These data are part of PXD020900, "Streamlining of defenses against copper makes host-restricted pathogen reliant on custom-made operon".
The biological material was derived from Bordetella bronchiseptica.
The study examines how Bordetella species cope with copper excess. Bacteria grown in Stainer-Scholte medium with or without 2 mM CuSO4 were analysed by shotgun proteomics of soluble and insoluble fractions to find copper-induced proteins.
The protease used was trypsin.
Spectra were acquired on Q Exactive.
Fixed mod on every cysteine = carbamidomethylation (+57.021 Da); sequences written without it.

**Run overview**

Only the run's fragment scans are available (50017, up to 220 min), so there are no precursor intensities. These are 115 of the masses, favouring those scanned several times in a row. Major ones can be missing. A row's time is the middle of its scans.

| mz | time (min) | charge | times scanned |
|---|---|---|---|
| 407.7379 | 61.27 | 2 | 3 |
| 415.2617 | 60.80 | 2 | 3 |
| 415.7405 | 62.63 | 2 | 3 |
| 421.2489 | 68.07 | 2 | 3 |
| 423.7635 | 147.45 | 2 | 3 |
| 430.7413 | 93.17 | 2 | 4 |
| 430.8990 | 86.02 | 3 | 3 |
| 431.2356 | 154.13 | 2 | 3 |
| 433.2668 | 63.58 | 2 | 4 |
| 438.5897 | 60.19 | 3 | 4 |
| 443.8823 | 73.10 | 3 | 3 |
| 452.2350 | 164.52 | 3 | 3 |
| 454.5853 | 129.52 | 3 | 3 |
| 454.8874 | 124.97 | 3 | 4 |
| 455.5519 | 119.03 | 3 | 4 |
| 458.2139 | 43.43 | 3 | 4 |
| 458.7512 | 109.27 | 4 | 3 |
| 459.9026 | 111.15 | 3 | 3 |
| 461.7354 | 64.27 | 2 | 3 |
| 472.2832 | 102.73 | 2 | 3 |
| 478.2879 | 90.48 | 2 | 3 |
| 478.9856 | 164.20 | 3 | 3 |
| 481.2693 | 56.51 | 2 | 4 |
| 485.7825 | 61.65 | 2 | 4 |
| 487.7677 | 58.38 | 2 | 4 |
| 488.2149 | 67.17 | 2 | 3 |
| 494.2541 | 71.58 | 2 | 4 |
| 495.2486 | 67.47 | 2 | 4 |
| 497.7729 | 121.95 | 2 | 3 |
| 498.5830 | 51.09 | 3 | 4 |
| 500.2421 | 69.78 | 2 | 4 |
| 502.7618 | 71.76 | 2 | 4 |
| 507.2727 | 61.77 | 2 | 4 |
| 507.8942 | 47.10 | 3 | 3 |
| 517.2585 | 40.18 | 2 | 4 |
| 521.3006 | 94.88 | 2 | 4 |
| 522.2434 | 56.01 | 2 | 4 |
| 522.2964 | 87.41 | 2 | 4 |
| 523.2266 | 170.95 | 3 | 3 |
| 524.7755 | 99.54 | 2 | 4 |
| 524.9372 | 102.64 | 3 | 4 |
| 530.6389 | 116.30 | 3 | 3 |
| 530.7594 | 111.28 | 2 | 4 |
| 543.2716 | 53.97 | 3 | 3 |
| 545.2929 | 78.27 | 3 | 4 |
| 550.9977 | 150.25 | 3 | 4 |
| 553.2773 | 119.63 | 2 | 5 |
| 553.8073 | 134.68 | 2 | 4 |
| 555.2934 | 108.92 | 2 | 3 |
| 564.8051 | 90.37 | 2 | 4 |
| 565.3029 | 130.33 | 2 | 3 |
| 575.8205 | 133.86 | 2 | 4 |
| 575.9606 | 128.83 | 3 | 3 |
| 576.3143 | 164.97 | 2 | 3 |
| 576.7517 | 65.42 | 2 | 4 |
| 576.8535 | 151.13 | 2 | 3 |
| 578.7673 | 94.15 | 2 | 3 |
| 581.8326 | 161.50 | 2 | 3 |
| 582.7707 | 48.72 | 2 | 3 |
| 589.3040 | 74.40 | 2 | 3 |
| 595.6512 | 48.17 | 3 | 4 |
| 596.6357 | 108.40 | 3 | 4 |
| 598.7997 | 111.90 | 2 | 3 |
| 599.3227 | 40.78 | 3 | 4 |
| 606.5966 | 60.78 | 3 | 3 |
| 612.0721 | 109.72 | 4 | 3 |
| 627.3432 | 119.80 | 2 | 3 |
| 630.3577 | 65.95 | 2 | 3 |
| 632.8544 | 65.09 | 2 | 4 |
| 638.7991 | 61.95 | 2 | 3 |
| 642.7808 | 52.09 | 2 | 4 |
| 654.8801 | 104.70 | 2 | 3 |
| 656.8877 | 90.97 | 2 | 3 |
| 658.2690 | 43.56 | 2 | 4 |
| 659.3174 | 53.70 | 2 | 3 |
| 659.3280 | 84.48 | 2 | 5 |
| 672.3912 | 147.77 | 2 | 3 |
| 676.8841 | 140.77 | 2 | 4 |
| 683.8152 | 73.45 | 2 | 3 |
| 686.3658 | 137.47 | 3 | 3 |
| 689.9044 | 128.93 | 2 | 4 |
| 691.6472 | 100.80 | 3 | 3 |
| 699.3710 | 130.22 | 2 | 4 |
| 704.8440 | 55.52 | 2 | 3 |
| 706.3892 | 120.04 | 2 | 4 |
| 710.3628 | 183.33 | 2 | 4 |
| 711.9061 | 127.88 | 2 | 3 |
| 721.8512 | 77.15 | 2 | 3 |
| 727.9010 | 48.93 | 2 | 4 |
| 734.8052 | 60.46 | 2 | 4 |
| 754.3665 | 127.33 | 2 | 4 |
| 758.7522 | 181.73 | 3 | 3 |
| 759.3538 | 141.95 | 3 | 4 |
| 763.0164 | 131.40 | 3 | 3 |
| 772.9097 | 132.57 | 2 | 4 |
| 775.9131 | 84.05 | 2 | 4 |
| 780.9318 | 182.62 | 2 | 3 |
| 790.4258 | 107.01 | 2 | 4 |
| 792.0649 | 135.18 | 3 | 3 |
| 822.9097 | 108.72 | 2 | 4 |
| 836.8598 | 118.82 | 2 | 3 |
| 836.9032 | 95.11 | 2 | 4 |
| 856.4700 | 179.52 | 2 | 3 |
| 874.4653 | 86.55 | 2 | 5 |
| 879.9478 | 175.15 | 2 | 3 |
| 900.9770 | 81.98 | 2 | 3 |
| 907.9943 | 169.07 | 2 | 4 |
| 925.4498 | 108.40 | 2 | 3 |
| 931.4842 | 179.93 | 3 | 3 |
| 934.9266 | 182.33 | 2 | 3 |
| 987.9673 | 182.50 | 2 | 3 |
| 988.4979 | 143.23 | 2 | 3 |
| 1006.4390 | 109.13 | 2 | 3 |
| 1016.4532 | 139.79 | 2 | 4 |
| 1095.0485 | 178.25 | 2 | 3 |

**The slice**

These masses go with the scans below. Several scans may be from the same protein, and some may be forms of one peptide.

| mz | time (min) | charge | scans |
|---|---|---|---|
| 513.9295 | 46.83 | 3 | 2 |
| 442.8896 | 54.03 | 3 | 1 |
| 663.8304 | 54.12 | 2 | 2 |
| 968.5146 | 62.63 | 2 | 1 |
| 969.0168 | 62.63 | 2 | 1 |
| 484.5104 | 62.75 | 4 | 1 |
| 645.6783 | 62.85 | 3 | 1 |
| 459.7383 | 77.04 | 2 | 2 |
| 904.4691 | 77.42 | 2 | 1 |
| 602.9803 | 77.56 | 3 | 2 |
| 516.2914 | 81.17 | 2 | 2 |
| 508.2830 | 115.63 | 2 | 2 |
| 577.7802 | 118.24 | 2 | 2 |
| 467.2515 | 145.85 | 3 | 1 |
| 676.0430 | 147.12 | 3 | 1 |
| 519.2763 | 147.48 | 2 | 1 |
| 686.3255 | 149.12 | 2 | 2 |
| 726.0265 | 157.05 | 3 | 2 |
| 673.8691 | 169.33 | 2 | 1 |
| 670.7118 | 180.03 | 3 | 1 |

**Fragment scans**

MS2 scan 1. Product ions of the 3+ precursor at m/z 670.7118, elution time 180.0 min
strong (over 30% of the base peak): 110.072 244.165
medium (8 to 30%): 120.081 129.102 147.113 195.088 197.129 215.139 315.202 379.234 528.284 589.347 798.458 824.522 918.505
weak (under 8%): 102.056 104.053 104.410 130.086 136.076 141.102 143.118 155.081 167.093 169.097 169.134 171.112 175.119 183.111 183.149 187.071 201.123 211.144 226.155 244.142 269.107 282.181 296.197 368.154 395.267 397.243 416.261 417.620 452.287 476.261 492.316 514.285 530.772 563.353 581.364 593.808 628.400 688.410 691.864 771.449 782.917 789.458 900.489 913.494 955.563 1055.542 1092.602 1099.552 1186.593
Likeliest peptide: HGPLALVTEHMPVVTIAPK (high)
Protein: Glutamine--fructose-6-phosphate aminotransferase [isomerizing] (glmS, Q7WE36)
Annotation:
- 102.056: Imm-E
- 104.053: Imm-M
- 110.072: Imm-H
- 129.102: y1-H2O+
- 130.086: y1-NH3+
- 141.102: int. AP-CO
- 147.113: y1+
- 155.081: int. GP
- 167.093: a2+
- 169.097: int. AP
- 169.134: int. PV-CO
- 183.111: int. VT-H2O
- 183.149: int. PL-CO
- 195.088: b2+
- 197.129: int. PV
- 201.123: int. VT
- 211.144: int. PL
- 215.139: int. TI
- 226.155: y2-H2O+
- 244.165: y2+
- 269.107: int. HM
- 282.181: int. PLA
- 296.197: int. PVV
- 315.202: y3+
- 368.154: int. TEH
- 395.267: int. PLAL
- 397.243: int. PVVT
- 476.261: b5+
- 528.284: b10++
- 581.364: int. PVVTIA
- 589.347: b6+
- 593.808: b11++
- 628.400: y6+
- 688.410: b7+
- 691.864: b13++
- 771.449: b8-H2O+
- 782.917: b15-H2O++
- 789.458: b8+
- 824.522: y8+
- 900.489: b9-H2O+
- 918.505: b9+
- 955.563: y9+
- 1186.593: b11+

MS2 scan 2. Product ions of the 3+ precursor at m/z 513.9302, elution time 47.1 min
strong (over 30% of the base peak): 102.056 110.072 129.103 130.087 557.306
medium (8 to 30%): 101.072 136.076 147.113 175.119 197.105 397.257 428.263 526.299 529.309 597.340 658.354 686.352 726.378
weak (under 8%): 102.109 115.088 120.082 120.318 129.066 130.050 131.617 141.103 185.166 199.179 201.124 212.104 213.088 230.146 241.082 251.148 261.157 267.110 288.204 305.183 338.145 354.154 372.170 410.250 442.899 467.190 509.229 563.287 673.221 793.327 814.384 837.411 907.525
Likeliest peptide: GRLTEEQEAEHLK (high)
Protein: Glutamine--fructose-6-phosphate aminotransferase [isomerizing] (glmS, Q7WE36)
Annotation:
- 101.072: Imm-Q
- 102.056: Imm-E
- 110.072: Imm-H
- 129.103: y1-H2O+
- 130.087: y1-NH3+
- 147.113: y1+
- 197.105: b2-NH3+
- 267.110: int. EH
- 338.145: int. AEH
- 397.257: y3+
- 410.250: b4-H2O+
- 428.263: b4+
- 467.190: int. EAEH
- 526.299: y4+
- 529.309: a5+
- 557.306: b5+
- 597.340: y5+
- 658.354: a6+
- 686.352: b6+
- 726.378: y6+
- 837.411: y7-NH3+

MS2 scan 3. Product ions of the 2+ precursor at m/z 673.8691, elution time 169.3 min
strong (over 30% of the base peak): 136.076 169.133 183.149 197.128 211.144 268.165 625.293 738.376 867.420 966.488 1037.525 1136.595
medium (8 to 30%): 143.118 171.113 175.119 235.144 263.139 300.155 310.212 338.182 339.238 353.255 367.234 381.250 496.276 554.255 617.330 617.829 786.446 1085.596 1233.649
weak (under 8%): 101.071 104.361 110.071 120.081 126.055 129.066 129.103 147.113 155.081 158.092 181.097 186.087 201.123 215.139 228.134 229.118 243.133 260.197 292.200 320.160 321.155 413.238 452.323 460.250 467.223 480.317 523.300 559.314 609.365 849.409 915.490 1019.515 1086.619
Likeliest peptide: IPVAVEIASEYR (high)
Protein: Glutamine--fructose-6-phosphate aminotransferase [isomerizing] (glmS, Q7WE36)
Annotation:
- 136.076: Imm-Y
- 143.118: int. VA-CO
- 158.092: y1-NH3+
- 169.133: int. PV-CO
- 171.113: int. VA
- 175.119: y1+
- 183.149: a2+
- 197.128: int. PV
- 201.123: int. VE-CO
- 211.144: b2+
- 215.139: int. EI-CO
- 229.118: int. VE
- 243.133: int. EI
- 268.165: int. PVA
- 292.200: b3-H2O+
- 300.155: int. AVE
- 310.212: b3+
- 321.155: y2-NH3+
- 338.182: y2+
- 353.255: a4+
- 367.234: int. PVAV
- 381.250: b4+
- 413.238: int. AVEI
- 452.323: a5+
- 467.223: y3+
- 480.317: b5+
- 496.276: int. PVAVE
- 554.255: y4+
- 609.365: b6+
- 617.330: y11++
- 617.829: y11++ M+1
- 625.293: y5+
- 738.376: y6+
- 849.409: y7-H2O+
- 867.420: y7+
- 966.488: y8+
- 1019.515: y9-H2O+
- 1037.525: y9+
- 1136.595: y10+
- 1233.649: y11+
Likely co-fragmented peptide: YVGLEGAVVGIDR, 2+, precursor 674.37. Ions: b2+ 263.139, b3+ 320.160, y4+ 460.250, y8+ 786.446, y9+ 915.490, y11+ 1085.596

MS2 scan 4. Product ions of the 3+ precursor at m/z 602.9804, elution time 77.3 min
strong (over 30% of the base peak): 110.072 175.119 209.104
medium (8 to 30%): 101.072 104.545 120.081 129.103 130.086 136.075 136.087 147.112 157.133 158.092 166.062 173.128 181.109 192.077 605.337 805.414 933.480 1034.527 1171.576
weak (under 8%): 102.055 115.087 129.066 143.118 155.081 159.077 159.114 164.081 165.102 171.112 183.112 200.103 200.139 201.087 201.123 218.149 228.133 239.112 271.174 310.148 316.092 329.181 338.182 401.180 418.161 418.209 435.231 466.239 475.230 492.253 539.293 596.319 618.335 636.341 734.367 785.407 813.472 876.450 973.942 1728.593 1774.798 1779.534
Likeliest peptide: AHTVQVHTGAAELGPYR (high)
Protein: Glutamine--fructose-6-phosphate aminotransferase [isomerizing] (glmS, Q7WE36)
Annotation:
- 101.072: Imm-Q
- 102.055: Imm-E
- 110.072: Imm-H
- 129.066: int. GA
- 136.075: Imm-Y
- 143.118: int. LG-CO
- 155.081: int. GP
- 158.092: y1-NH3+
- 159.077: int. TG
- 171.112: int. LG
- 173.128: int. TV-CO
- 175.119: y1+
- 181.109: a2+
- 183.112: int. TV-H2O
- 200.103: int. GAA
- 200.139: int. VQ-CO
- 201.087: int. AE
- 201.123: int. TV
- 209.104: b2+
- 228.133: int. VQ
- 239.112: int. HT
- 310.148: b3+
- 329.181: int. TVQ
- 338.182: y2+
- 418.209: y3-NH3+
- 435.231: y3+
- 466.239: b9++
- 475.230: y4-NH3+
- 492.253: y4+
- 605.337: y5+
- 618.335: b6-H2O+
- 636.341: b6+
- 805.414: y7+
- 876.450: y8+
- 933.480: y9+
- 1034.527: y10+
- 1171.576: y11+

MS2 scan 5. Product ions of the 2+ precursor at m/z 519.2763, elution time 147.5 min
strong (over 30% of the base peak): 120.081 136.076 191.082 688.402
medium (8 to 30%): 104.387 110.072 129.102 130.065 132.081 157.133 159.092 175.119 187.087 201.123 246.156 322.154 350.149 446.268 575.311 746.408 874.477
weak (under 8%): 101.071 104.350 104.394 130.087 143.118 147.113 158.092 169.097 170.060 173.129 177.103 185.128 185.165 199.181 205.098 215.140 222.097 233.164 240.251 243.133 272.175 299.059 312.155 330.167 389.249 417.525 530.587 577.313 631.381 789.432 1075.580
Likeliest peptide: YWIESIAR (high)
Protein: Glutamine--fructose-6-phosphate aminotransferase [isomerizing] (glmS, Q7WE36)
Annotation:
- 136.076: Imm-Y
- 158.092: y1-NH3+
- 159.092: Imm-W
- 175.119: y1+
- 246.156: y2+
- 312.155: int. IES-H2O
- 322.154: a2+
- 330.167: int. IES
- 350.149: b2+
- 446.268: y4+
- 575.311: y5+
- 688.402: y6+
- 874.477: y7+

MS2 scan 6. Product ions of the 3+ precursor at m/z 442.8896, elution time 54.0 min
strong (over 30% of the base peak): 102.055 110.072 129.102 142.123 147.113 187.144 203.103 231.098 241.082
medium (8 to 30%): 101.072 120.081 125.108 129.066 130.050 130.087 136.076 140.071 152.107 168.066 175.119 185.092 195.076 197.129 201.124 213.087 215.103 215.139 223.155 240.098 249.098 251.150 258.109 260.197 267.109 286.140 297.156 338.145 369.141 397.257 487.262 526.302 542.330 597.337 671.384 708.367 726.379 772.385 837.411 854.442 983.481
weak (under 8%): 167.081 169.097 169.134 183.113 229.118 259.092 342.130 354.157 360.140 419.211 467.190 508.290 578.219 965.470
Relative to scan 2, this peptide measures about 213.12 Da lighter. The peaks in common include that scan's y1+, y3+, y4+, y5+ and y6+. Shifted by that mass: scan 2's b4+ to 215.139 (b2+ here).
Likeliest peptide: LTEEQEAEHLK (high)
Protein: Glutamine--fructose-6-phosphate aminotransferase [isomerizing] (glmS, Q7WE36)
Annotation:
- 101.072: Imm-Q
- 102.055: Imm-E
- 110.072: Imm-H
- 129.102: y1-H2O+
- 130.087: y1-NH3+
- 147.113: y1+
- 187.144: a2+
- 197.129: b2-H2O+
- 215.139: b2+
- 260.197: y2+
- 338.145: int. AEH
- 342.130: int. TEE-H2O
- 360.140: int. TEE
- 397.257: y3+
- 419.211: y7-NH3++
- 467.190: int. EAEH
- 508.290: y4-H2O+
- 526.302: y4+
- 597.337: y5+
- 708.367: y6-H2O+
- 726.379: y6+
- 837.411: y7-NH3+
- 854.442: y7+
- 965.470: y8-H2O+
- 983.481: y8+

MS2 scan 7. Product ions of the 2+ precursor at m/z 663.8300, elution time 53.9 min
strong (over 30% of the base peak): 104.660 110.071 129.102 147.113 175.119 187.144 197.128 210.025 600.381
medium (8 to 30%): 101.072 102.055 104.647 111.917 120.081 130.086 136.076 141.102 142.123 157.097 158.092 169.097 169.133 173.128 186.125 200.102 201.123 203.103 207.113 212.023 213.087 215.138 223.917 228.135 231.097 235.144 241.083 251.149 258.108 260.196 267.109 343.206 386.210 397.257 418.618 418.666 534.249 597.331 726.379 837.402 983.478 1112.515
Same neutral mass as scan 6, at another charge and at about the same time. Recurring here: scan 6's b2+, y1+, y2+, y3+, y5+, y6+ and y8+.
Likeliest peptide: LTEEQEAEHLK (high)
Protein: Glutamine--fructose-6-phosphate aminotransferase [isomerizing] (glmS, Q7WE36)
Annotation:
- 101.072: Imm-Q
- 102.055: Imm-E
- 110.071: Imm-H
- 129.102: y1-H2O+
- 130.086: y1-NH3+
- 147.113: y1+
- 187.144: a2+
- 197.128: b2-H2O+
- 215.138: b2+
- 260.196: y2+
- 397.257: y3+
- 597.331: y5+
- 726.379: y6+
- 837.402: y7-NH3+
- 983.478: y8+
- 1112.515: y9+

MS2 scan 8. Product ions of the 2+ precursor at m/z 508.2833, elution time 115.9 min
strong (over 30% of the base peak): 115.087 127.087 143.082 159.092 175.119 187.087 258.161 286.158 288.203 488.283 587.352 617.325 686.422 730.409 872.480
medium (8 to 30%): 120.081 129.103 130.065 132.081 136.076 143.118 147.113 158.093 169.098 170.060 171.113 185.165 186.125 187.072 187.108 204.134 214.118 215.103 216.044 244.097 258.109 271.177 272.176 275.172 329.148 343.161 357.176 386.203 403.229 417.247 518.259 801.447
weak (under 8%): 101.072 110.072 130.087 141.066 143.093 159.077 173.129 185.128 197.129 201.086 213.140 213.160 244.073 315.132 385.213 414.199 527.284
Likeliest peptide: VWIVDQAGK (high)
Protein: Glutamine--fructose-6-phosphate aminotransferase [isomerizing] (glmS, Q7WE36)
Annotation:
- 101.072: Imm-Q
- 129.103: y1-H2O+
- 130.087: y1-NH3+
- 147.113: y1+
- 159.092: Imm-W
- 186.125: y2-H2O+
- 187.108: y2-NH3+
- 204.134: y2+
- 258.161: a2+
- 275.172: y3+
- 286.158: b2+
- 315.132: int. DQA
- 343.161: int. VDQ
- 386.203: y4-NH3+
- 403.229: y4+
- 414.199: int. VDQA
- 518.259: y5+
- 617.325: y6+
- 730.409: y7+

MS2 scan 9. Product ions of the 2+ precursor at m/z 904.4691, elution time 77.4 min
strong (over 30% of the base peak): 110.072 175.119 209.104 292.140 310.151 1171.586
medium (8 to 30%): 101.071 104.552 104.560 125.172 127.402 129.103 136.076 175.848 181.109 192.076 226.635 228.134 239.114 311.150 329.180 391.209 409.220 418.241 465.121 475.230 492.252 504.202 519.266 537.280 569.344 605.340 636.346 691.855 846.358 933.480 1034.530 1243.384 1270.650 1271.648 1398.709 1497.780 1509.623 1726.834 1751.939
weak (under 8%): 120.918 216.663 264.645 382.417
Likeliest peptide: AHTVQVHTGAAELGPYR via the M+1 peak (high)
Protein: Glutamine--fructose-6-phosphate aminotransferase [isomerizing] (glmS, Q7WE36)
Annotation:
- 101.071: Imm-Q
- 110.072: Imm-H
- 136.076: Imm-Y
- 175.119: y1+
- 181.109: a2+
- 209.104: b2+
- 228.134: int. VQ
- 239.114: int. HT
- 292.140: b3-H2O+
- 310.151: b3+
- 329.180: int. TVQ
- 391.209: b4-H2O+
- 409.220: b4+
- 475.230: y4-NH3+
- 492.252: y4+
- 519.266: b5-H2O+
- 537.280: b5+
- 605.340: y5+
- 636.346: b6+
- 933.480: y9+
- 1034.530: y10+
- 1171.586: y11+
- 1270.650: y12+
- 1271.648: y12+ M+1
- 1398.709: y13+
- 1497.780: y14+

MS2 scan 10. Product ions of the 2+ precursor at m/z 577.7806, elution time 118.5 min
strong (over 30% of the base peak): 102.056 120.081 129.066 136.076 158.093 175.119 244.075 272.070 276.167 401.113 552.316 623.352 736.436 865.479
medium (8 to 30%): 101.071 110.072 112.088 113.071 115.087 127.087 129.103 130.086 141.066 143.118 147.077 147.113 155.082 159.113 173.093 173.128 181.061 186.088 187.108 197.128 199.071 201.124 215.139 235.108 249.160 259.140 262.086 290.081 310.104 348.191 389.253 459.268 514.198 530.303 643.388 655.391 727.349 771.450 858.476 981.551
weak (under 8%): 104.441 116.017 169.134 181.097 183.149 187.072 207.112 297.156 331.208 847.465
Likeliest peptide: ECELAYITR (high)
Protein: Glutamine--fructose-6-phosphate aminotransferase [isomerizing] (glmS, Q7WE36)
Annotation:
- 102.056: a1+
- 112.088: Imm-R-NH3
- 136.076: Imm-Y
- 158.093: y1-NH3+
- 175.119: y1+
- 197.128: int. IT-H2O
- 207.112: int. AY-CO
- 215.139: int. IT
- 235.108: int. AY
- 259.140: y2-NH3+
- 262.086: a2+
- 272.070: b2-H2O+
- 276.167: y2+
- 290.081: b2+
- 348.191: int. LAY
- 389.253: y3+
- 401.113: b3-H2O+
- 514.198: b4-H2O+
- 552.316: y4+
- 623.352: y5+
- 736.436: y6+
- 847.465: y7-H2O+
- 865.479: y7+

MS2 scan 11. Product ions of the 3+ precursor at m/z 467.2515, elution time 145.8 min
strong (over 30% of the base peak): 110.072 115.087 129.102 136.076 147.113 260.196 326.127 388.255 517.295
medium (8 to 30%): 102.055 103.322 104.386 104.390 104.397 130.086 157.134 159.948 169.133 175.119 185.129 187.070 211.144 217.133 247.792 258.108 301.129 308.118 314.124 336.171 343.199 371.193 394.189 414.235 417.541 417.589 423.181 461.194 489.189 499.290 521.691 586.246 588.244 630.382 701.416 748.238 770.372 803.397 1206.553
Likeliest peptide: GMHYPIALEGALK (high)
Protein: Glutamine--fructose-6-phosphate aminotransferase [isomerizing] (glmS, Q7WE36)
Annotation:
- 102.055: Imm-E
- 110.072: Imm-H
- 129.102: y1-H2O+
- 130.086: y1-NH3+
- 136.076: Imm-Y
- 147.113: y1+
- 157.134: int. IA-CO
- 185.129: int. IA
- 187.070: int. EG
- 211.144: int. PI
- 258.108: int. EGA
- 260.196: y2+
- 301.129: int. HY
- 308.118: b3-H2O+
- 326.127: b3+
- 371.193: int. ALEG
- 388.255: y4+
- 461.194: a4+
- 489.189: b4+
- 499.290: y5-H2O+
- 517.295: y5+
- 586.246: b5+
- 630.382: y6+
- 701.416: y7+
- 770.372: b7+

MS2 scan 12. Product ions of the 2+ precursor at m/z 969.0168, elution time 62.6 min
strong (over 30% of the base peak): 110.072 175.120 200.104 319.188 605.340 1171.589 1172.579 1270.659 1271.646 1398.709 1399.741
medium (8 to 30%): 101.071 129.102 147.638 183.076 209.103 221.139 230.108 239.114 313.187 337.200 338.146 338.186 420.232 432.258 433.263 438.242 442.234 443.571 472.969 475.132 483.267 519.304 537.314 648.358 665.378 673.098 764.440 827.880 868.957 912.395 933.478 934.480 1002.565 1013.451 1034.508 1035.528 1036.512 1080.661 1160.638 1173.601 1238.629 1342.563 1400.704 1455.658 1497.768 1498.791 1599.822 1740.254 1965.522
Likeliest peptide: KAHTVQVHTGAAELGPYR via the M+2 peak (high)
Protein: Glutamine--fructose-6-phosphate aminotransferase [isomerizing] (glmS, Q7WE36)
Annotation:
- 101.071: Imm-Q
- 110.072: Imm-H
- 175.120: y1+
- 200.104: int. GAA
- 319.188: b3-H2O+
- 337.200: b3+
- 338.186: y2+
- 420.232: b4-H2O+
- 438.242: b4+
- 519.304: b5-H2O+
- 537.314: b5+
- 605.340: y5+
- 648.358: b6-NH3+
- 665.378: b6+
- 764.440: b7+
- 933.478: y9+
- 934.480: y9+ M+1
- 1002.565: b9+
- 1034.508: y10+
- 1171.589: y11+
- 1270.659: y12+
- 1398.709: y13+
- 1497.768: y14+

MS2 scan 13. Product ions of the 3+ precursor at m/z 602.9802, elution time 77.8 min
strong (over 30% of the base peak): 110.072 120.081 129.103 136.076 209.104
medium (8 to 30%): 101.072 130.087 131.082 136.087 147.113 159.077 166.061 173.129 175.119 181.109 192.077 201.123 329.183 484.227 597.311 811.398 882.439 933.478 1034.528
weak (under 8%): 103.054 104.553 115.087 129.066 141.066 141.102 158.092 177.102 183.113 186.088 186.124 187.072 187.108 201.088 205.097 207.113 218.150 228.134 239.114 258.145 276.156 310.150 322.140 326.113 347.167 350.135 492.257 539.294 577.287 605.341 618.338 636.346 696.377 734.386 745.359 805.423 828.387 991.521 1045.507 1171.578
Same precursor as scan 4. The peaks in common include scan 4's b6+, y1+, y4+, y5+, y7+, y9+, y10+ and y11+.
Likeliest peptide: AHTVQVHTGAAELGPYR (high)
Protein: Glutamine--fructose-6-phosphate aminotransferase [isomerizing] (glmS, Q7WE36)
Annotation:
- 101.072: Imm-Q
- 110.072: Imm-H
- 129.066: int. GA
- 131.082: int. TG-CO
- 136.076: Imm-Y
- 141.066: int. TG-H2O
- 158.092: y1-NH3+
- 159.077: int. TG
- 173.129: int. TV-CO
- 175.119: y1+
- 181.109: a2+
- 183.113: int. TV-H2O
- 201.088: int. AE
- 201.123: int. TV
- 209.104: b2+
- 228.134: int. VQ
- 239.114: int. HT
- 310.150: b3+
- 329.183: int. TVQ
- 492.257: y4+
- 577.287: y11-H2O++
- 597.311: prec-NH3+++
- 605.341: y5+
- 618.338: b6-H2O+
- 636.346: b6+
- 734.386: y6+
- 805.423: y7+
- 933.478: y9+
- 1034.528: y10+
- 1171.578: y11+

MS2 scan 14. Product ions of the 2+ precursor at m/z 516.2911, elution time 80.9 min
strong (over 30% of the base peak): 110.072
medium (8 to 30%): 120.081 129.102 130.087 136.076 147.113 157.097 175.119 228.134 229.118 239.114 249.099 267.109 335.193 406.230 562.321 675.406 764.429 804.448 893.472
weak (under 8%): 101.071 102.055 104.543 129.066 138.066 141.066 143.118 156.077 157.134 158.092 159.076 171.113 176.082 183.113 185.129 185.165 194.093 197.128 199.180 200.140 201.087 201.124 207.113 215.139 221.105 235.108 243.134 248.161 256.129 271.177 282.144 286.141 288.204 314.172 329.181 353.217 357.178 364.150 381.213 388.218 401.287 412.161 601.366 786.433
Likeliest peptide: AGVEIGVASTK (high)
Protein: Glutamine--fructose-6-phosphate aminotransferase [isomerizing] (glmS, Q7WE36)
Annotation:
- 101.071: a2+
- 102.055: Imm-E
- 129.066: b2+
- 129.102: y1-H2O+
- 130.087: y1-NH3+
- 147.113: y1+
- 200.140: a3+
- 228.134: b3+
- 248.161: y2+
- 286.141: int. GVE
- 329.181: a4+
- 335.193: y3+
- 357.178: b4+
- 388.218: y4-H2O+
- 406.230: y4+
- 562.321: y6+
- 675.406: y7+
- 786.433: y8-H2O+
- 804.448: y8+
Likely co-fragmented peptide: HEYAELLR, 2+, precursor 515.77. Ions: y1+ 175.119, b2+ 267.109, y2+ 288.204, y3+ 401.287, y5+ 601.366, y6+ 764.429, y7+ 893.472

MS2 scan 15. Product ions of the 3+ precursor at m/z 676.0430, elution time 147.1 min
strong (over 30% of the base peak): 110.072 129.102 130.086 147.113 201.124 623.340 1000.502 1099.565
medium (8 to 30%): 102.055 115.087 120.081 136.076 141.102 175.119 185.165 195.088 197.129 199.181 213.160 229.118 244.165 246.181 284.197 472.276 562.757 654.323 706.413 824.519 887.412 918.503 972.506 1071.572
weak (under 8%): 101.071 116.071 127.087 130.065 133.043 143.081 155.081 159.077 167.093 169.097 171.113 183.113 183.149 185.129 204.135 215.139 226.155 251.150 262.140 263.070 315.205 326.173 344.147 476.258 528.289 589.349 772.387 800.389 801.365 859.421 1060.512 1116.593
Relative to scan 1, the neutral mass is about 15.99 Da heavier. Shared peaks include that scan's b5+, b6+, b9+, b10++, y1+, y2+, y3+ and y8+.
Likeliest peptide: HGPLALVTEHM[Oxidation]PVVTIAPK (high)
Protein: Glutamine--fructose-6-phosphate aminotransferase [isomerizing] (glmS, Q7WE36)
Annotation:
- 102.055: Imm-E
- 110.072: Imm-H
- 129.102: y1-H2O+
- 130.086: y1-NH3+
- 147.113: y1+
- 167.093: a2+
- 195.088: b2+
- 226.155: y2-H2O+
- 244.165: y2+
- 284.197: int. ALV
- 315.205: y3+
- 476.258: b5+
- 528.289: b10++
- 589.349: b6+
- 824.519: y8+
- 918.503: b9+

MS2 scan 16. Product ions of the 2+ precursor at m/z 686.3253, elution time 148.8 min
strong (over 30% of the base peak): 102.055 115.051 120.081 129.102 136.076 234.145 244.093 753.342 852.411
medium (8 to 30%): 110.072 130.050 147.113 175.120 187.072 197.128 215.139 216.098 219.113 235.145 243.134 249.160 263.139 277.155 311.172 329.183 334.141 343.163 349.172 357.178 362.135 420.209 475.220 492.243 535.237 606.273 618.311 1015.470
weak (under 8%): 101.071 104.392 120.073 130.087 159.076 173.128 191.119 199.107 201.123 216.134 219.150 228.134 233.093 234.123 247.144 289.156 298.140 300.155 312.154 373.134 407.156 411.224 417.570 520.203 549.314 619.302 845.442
Likeliest peptide: GGELYVFADADSK (high)
Protein: Glutamine--fructose-6-phosphate aminotransferase [isomerizing] (glmS, Q7WE36)
Annotation:
- 102.055: Imm-E
- 115.051: b2+
- 120.081: Imm-F
- 129.102: y1-H2O+
- 130.087: y1-NH3+
- 136.076: Imm-Y
- 147.113: y1+
- 159.076: int. GE-CO
- 187.072: int. GE
- 191.119: int. FA-CO
- 215.139: int. EL-CO
- 216.098: a3+
- 216.134: y2-H2O+
- 219.113: int. FA
- 219.150: int. VF-CO
- 234.145: y2+
- 235.145: int. YV-CO
- 243.134: int. EL
- 244.093: b3+
- 247.144: int. VF
- 249.160: int. LY-CO
- 263.139: int. YV
- 277.155: int. LY
- 300.155: int. GEL
- 329.183: a4+
- 334.141: int. FAD
- 349.172: y3+
- 357.178: b4+
- 373.134: int. ADAD
- 420.209: y4+
- 535.237: y5+
- 606.273: y6+
- 753.342: y7+
- 852.411: y8+
- 1015.470: y9+

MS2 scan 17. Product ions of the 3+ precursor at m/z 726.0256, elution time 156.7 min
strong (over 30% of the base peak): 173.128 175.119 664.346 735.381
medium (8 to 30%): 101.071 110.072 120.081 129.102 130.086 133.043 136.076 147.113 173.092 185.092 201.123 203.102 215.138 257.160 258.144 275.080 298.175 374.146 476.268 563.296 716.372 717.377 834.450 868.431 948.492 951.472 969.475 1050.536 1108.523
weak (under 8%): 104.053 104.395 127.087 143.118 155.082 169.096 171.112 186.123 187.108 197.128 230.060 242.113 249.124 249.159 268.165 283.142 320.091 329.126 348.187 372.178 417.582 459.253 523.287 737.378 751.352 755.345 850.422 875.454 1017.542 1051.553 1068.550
Likeliest peptide: SLGMQHTLTVCNVATSAMVR (high)
Protein: Glutamine--fructose-6-phosphate aminotransferase [isomerizing] (glmS, Q7WE36)
Annotation:
- 101.071: Imm-Q
- 104.053: Imm-M
- 110.072: Imm-H
- 133.043: Imm-C(cam)
- 143.118: int. LG-CO
- 155.082: int. AT-H2O
- 171.112: int. LG
- 173.092: int. AT
- 173.128: a2+
- 175.119: y1+
- 197.128: int. TL-H2O
- 201.123: b2+
- 215.138: int. TL
- 257.160: y2-NH3+
- 258.144: b3+
- 275.080: int. CN
- 374.146: int. VCN
- 476.268: y4+
- 563.296: y5+
- 664.346: y6+
- 717.377: y7-H2O+
- 735.381: y7+
- 755.345: b7+
- 834.450: y8+
- 850.422: b8-H2O+
- 868.431: b8+
- 948.492: y9+
- 951.472: b9-H2O+
- 969.475: b9+
- 1050.536: b10-H2O+
- 1068.550: b10+
- 1108.523: y10+

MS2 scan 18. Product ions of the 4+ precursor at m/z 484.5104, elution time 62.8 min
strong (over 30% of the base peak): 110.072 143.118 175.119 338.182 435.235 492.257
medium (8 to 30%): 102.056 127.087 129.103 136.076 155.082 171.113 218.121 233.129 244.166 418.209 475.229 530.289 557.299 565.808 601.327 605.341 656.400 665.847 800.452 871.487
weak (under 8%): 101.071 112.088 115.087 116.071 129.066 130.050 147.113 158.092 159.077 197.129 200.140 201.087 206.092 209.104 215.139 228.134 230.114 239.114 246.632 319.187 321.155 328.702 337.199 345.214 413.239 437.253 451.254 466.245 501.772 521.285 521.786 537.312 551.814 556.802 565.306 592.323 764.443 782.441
Relative to scan 4, the neutral mass is about 128.09 Da heavier. The peaks in common include scan 4's y1+, y2+, y3+, y4+ and y5+. Moved by the same mass, divided by the ion's charge: scan 4's b2+ to 337.199 (b3+ here), b6+ to 764.443 (b7+ here), b9++ to 530.289 (b10++ here).
Likeliest peptide: KAHTVQVHTGAAELGPYR (high)
Protein: Glutamine--fructose-6-phosphate aminotransferase [isomerizing] (glmS, Q7WE36)
Annotation:
- 101.071: Imm-Q
- 102.056: Imm-E
- 110.072: Imm-H
- 112.088: Imm-R-NH3
- 127.087: int. GP-CO
- 129.066: int. GA
- 136.076: Imm-Y
- 143.118: int. LG-CO
- 155.082: int. GP
- 158.092: y1-NH3+
- 159.077: int. TG
- 171.113: int. LG
- 175.119: y1+
- 200.140: b2+
- 201.087: int. AE
- 209.104: int. AH
- 218.121: y3++
- 228.134: int. VQ
- 230.114: int. TGA
- 239.114: int. HT
- 246.632: y4++
- 319.187: b3-H2O+
- 321.155: y2-NH3+
- 337.199: b3+
- 338.182: y2+
- 418.209: y3-NH3+
- 435.235: y3+
- 451.254: b8++
- 466.245: int. HTVQ
- 475.229: y4-NH3+
- 492.257: y4+
- 521.285: b10-H2O++
- 521.786: b10-H2O++ M+1
- 530.289: b10++
- 537.312: b5+
- 556.802: b11-H2O++
- 557.299: b11-NH3++
- 565.808: b11++
- 592.323: b12-H2O++
- 601.327: b12++
- 605.341: y5+
- 665.847: b13++
- 764.443: b7+

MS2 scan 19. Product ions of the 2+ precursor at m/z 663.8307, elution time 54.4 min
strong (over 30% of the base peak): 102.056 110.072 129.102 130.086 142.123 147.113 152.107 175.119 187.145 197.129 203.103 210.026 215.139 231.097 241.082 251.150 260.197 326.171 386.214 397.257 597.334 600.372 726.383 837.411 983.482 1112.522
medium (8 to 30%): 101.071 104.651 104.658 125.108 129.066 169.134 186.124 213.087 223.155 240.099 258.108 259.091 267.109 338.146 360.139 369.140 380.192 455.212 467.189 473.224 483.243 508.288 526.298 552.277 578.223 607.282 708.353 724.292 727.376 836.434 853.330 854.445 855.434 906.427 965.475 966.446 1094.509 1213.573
Same neutral mass as scan 6, in a different charge state and at about the same time. The peaks in common include scan 6's y1+, y2+, y3+, y4+, y5+, y6+, y7+ and y8+.
Likeliest peptide: LTEEQEAEHLK (high)
Protein: Glutamine--fructose-6-phosphate aminotransferase [isomerizing] (glmS, Q7WE36)
Annotation:
- 101.071: Imm-Q
- 102.056: Imm-E
- 110.072: Imm-H
- 129.102: y1-H2O+
- 130.086: y1-NH3+
- 147.113: y1+
- 187.145: a2+
- 197.129: b2-H2O+
- 203.103: int. TE-CO
- 213.087: int. TE-H2O
- 215.139: b2+
- 223.155: int. HL-CO
- 231.097: int. TE
- 240.099: int. EQ-H2O
- 241.082: int. EE-H2O
- 251.150: int. HL
- 258.108: int. EQ
- 259.091: int. EE
- 260.197: y2+
- 267.109: int. EH
- 326.171: b3-H2O+
- 338.146: int. AEH
- 360.139: int. TEE
- 380.192: int. EHL
- 397.257: y3+
- 455.212: b4-H2O+
- 467.189: int. EAEH
- 473.224: b4+
- 483.243: y8-H2O++
- 508.288: y4-H2O+
- 526.298: y4+
- 597.334: y5+
- 607.282: y10++
- 726.383: y6+
- 836.434: y7-H2O+
- 837.411: y7-NH3+
- 854.445: y7+
- 965.475: y8-H2O+
- 966.446: y8-NH3+
- 983.482: y8+
- 1094.509: y9-H2O+
- 1112.522: y9+
- 1213.573: y10+

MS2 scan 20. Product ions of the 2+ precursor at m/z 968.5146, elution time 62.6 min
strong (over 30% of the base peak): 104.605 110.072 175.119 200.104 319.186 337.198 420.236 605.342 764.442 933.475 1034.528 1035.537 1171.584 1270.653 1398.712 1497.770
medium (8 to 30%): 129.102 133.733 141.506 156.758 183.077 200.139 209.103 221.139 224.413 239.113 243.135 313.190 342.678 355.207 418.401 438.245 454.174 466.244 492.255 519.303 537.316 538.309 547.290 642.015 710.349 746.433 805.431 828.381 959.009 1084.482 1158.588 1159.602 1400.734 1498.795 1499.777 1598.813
Likeliest peptide: KAHTVQVHTGAAELGPYR via the M+1 peak (high)
Protein: Glutamine--fructose-6-phosphate aminotransferase [isomerizing] (glmS, Q7WE36)
Annotation:
- 110.072: Imm-H
- 175.119: y1+
- 200.104: int. GAA
- 200.139: b2+
- 209.103: int. AH
- 239.113: int. HT
- 243.135: int. EL
- 319.186: b3-H2O+
- 337.198: b3+
- 420.236: b4-H2O+
- 438.245: b4+
- 466.244: int. HTVQ
- 492.255: y4+
- 519.303: b5-H2O+
- 537.316: b5+
- 605.342: y5+
- 746.433: b7-H2O+
- 764.442: b7+
- 933.475: y9+
- 959.009: prec-H2O++
- 1034.528: y10+
- 1035.537: y10+ M+1
- 1171.584: y11+
- 1270.653: y12+
- 1398.712: y13+
- 1497.770: y14+
- 1598.813: y15+

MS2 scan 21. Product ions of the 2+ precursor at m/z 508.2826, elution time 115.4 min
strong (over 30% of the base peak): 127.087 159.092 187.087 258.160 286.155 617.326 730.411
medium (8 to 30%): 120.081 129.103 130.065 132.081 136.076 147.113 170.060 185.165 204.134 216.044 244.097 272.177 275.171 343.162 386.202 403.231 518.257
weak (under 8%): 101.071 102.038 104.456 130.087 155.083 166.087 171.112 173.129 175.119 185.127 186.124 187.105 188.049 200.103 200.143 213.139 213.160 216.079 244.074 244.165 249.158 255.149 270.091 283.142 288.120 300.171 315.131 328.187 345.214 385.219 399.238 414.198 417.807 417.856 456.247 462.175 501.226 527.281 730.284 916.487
Same precursor as scan 8. Recurring here: scan 8's b2+, y1+, y2+, y3+, y4+, y5+, y6+ and y7+.
Likeliest peptide: VWIVDQAGK (high)
Protein: Glutamine--fructose-6-phosphate aminotransferase [isomerizing] (glmS, Q7WE36)
Annotation:
- 101.071: Imm-Q
- 129.103: y1-H2O+
- 130.087: y1-NH3+
- 147.113: y1+
- 159.092: Imm-W
- 185.165: int. IV-CO
- 186.124: y2-H2O+
- 200.103: int. QA
- 204.134: y2+
- 213.160: int. IV
- 258.160: a2+
- 272.177: int. WI-CO
- 275.171: y3+
- 286.155: b2+
- 300.171: int. WI
- 315.131: int. DQA
- 328.187: int. IVD
- 343.162: int. VDQ
- 385.219: y4-H2O+
- 386.202: y4-NH3+
- 399.238: b3+
- 403.231: y4+
- 414.198: int. VDQA
- 456.247: int. IVDQ
- 501.226: y5-NH3+
- 518.257: y5+
- 617.326: y6+
- 730.411: y7+
- 916.487: y8+

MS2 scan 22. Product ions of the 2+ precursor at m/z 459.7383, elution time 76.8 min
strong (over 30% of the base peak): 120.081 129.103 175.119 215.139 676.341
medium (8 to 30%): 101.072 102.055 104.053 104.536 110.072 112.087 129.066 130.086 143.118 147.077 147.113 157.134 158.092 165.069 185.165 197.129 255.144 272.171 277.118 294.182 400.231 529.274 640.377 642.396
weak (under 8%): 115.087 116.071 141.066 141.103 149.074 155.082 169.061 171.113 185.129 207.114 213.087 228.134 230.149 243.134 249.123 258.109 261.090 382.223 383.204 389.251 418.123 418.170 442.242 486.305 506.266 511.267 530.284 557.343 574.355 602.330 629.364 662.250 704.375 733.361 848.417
Likeliest peptide: EIFEQPR (high)
Protein: Glutamine--fructose-6-phosphate aminotransferase [isomerizing] (glmS, Q7WE36)
Annotation:
- 101.072: Imm-Q
- 102.055: a1+
- 112.087: Imm-R-NH3
- 120.081: Imm-F
- 158.092: y1-NH3+
- 175.119: y1+
- 215.139: a2+
- 243.134: b2+
- 249.123: int. FE-CO
- 255.144: y2-NH3+
- 258.109: int. EQ
- 272.171: y2+
- 277.118: int. FE
- 382.223: y3-H2O+
- 383.204: y3-NH3+
- 400.231: y3+
- 511.267: y4-H2O+
- 529.274: y4+
- 676.341: y5+

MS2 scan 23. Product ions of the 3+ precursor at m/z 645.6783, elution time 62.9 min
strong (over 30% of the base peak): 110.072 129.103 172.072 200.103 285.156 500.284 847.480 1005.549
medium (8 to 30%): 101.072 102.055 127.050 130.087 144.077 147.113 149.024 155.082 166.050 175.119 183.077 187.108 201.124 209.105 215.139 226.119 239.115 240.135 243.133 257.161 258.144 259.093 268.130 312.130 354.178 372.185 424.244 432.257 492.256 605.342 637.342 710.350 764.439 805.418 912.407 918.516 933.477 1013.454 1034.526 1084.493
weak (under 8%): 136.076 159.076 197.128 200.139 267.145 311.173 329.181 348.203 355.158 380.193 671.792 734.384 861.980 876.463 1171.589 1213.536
Same neutral mass as scan 18, in a different charge state and at about the same time. The peaks in common include scan 18's b2+, b7+, y1+, y4+ and y5+.
Likeliest peptide: KAHTVQVHTGAAELGPYR (high)
Protein: Glutamine--fructose-6-phosphate aminotransferase [isomerizing] (glmS, Q7WE36)
Annotation:
- 101.072: Imm-Q
- 102.055: Imm-E
- 110.072: Imm-H
- 136.076: Imm-Y
- 175.119: y1+
- 200.103: int. GAA
- 200.139: b2+
- 311.173: int. TVQ-H2O
- 329.181: int. TVQ
- 492.256: y4+
- 605.342: y5+
- 734.384: y6+
- 764.439: b7+
- 805.418: y7+
- 876.463: y8+
- 933.477: y9+
- 1034.526: y10+
- 1171.589: y11+
Likely co-fragmented peptide: NGLSAPLHPGAQK, 2+, precursor 645.35. Ions: y1+ 147.113, b2+ 172.072, b3+ 285.156, b4+ 372.185, y5+ 500.284, y6+ 637.342, y8+ 847.480, y9+ 918.516, y10+ 1005.549

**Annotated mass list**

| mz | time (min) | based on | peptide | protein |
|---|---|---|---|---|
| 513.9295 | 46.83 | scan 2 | GRLTEEQEAEHLK | glmS |
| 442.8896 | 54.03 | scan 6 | LTEEQEAEHLK | glmS |
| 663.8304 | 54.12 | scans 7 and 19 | LTEEQEAEHLK | glmS |
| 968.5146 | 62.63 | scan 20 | KAHTVQVHTGAAELGPYR via the M+1 peak | glmS |
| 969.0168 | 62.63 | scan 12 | KAHTVQVHTGAAELGPYR via the M+2 peak | glmS |
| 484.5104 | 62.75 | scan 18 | KAHTVQVHTGAAELGPYR | glmS |
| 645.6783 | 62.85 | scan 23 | KAHTVQVHTGAAELGPYR | glmS |
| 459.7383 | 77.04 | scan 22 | EIFEQPR | glmS |
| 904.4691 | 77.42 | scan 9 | AHTVQVHTGAAELGPYR via the M+1 peak | glmS |
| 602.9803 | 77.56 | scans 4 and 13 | AHTVQVHTGAAELGPYR | glmS |
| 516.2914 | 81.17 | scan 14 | AGVEIGVASTK | glmS |
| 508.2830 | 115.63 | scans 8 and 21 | VWIVDQAGK | glmS |
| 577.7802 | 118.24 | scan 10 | ECELAYITR | glmS |
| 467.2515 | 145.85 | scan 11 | GMHYPIALEGALK | glmS |
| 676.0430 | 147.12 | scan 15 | HGPLALVTEHM[Oxidation]PVVTIAPK | glmS |
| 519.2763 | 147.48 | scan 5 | YWIESIAR | glmS |
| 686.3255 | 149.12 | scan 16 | GGELYVFADADSK | glmS |
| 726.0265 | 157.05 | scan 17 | SLGMQHTLTVCNVATSAMVR | glmS |
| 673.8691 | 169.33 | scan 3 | IPVAVEIASEYR | glmS |
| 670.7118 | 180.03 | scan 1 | HGPLALVTEHMPVVTIAPK | glmS |

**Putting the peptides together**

- Scans 1, 2, 3, 4, 5, 6, 7, 8, 9, 10, 11, 12, 13, 14, 15, 16, 17, 18, 19, 20, 21, 22 and 23: 14 peptides of Glutamine--fructose-6-phosphate aminotransferase [isomerizing] (glmS, Q7WE36). These scans cover residues 223-231, 236-253, 259-265, 313-332, 365-404, 425-437, 475-487, 506-524 and 542-554 of its 610 residues.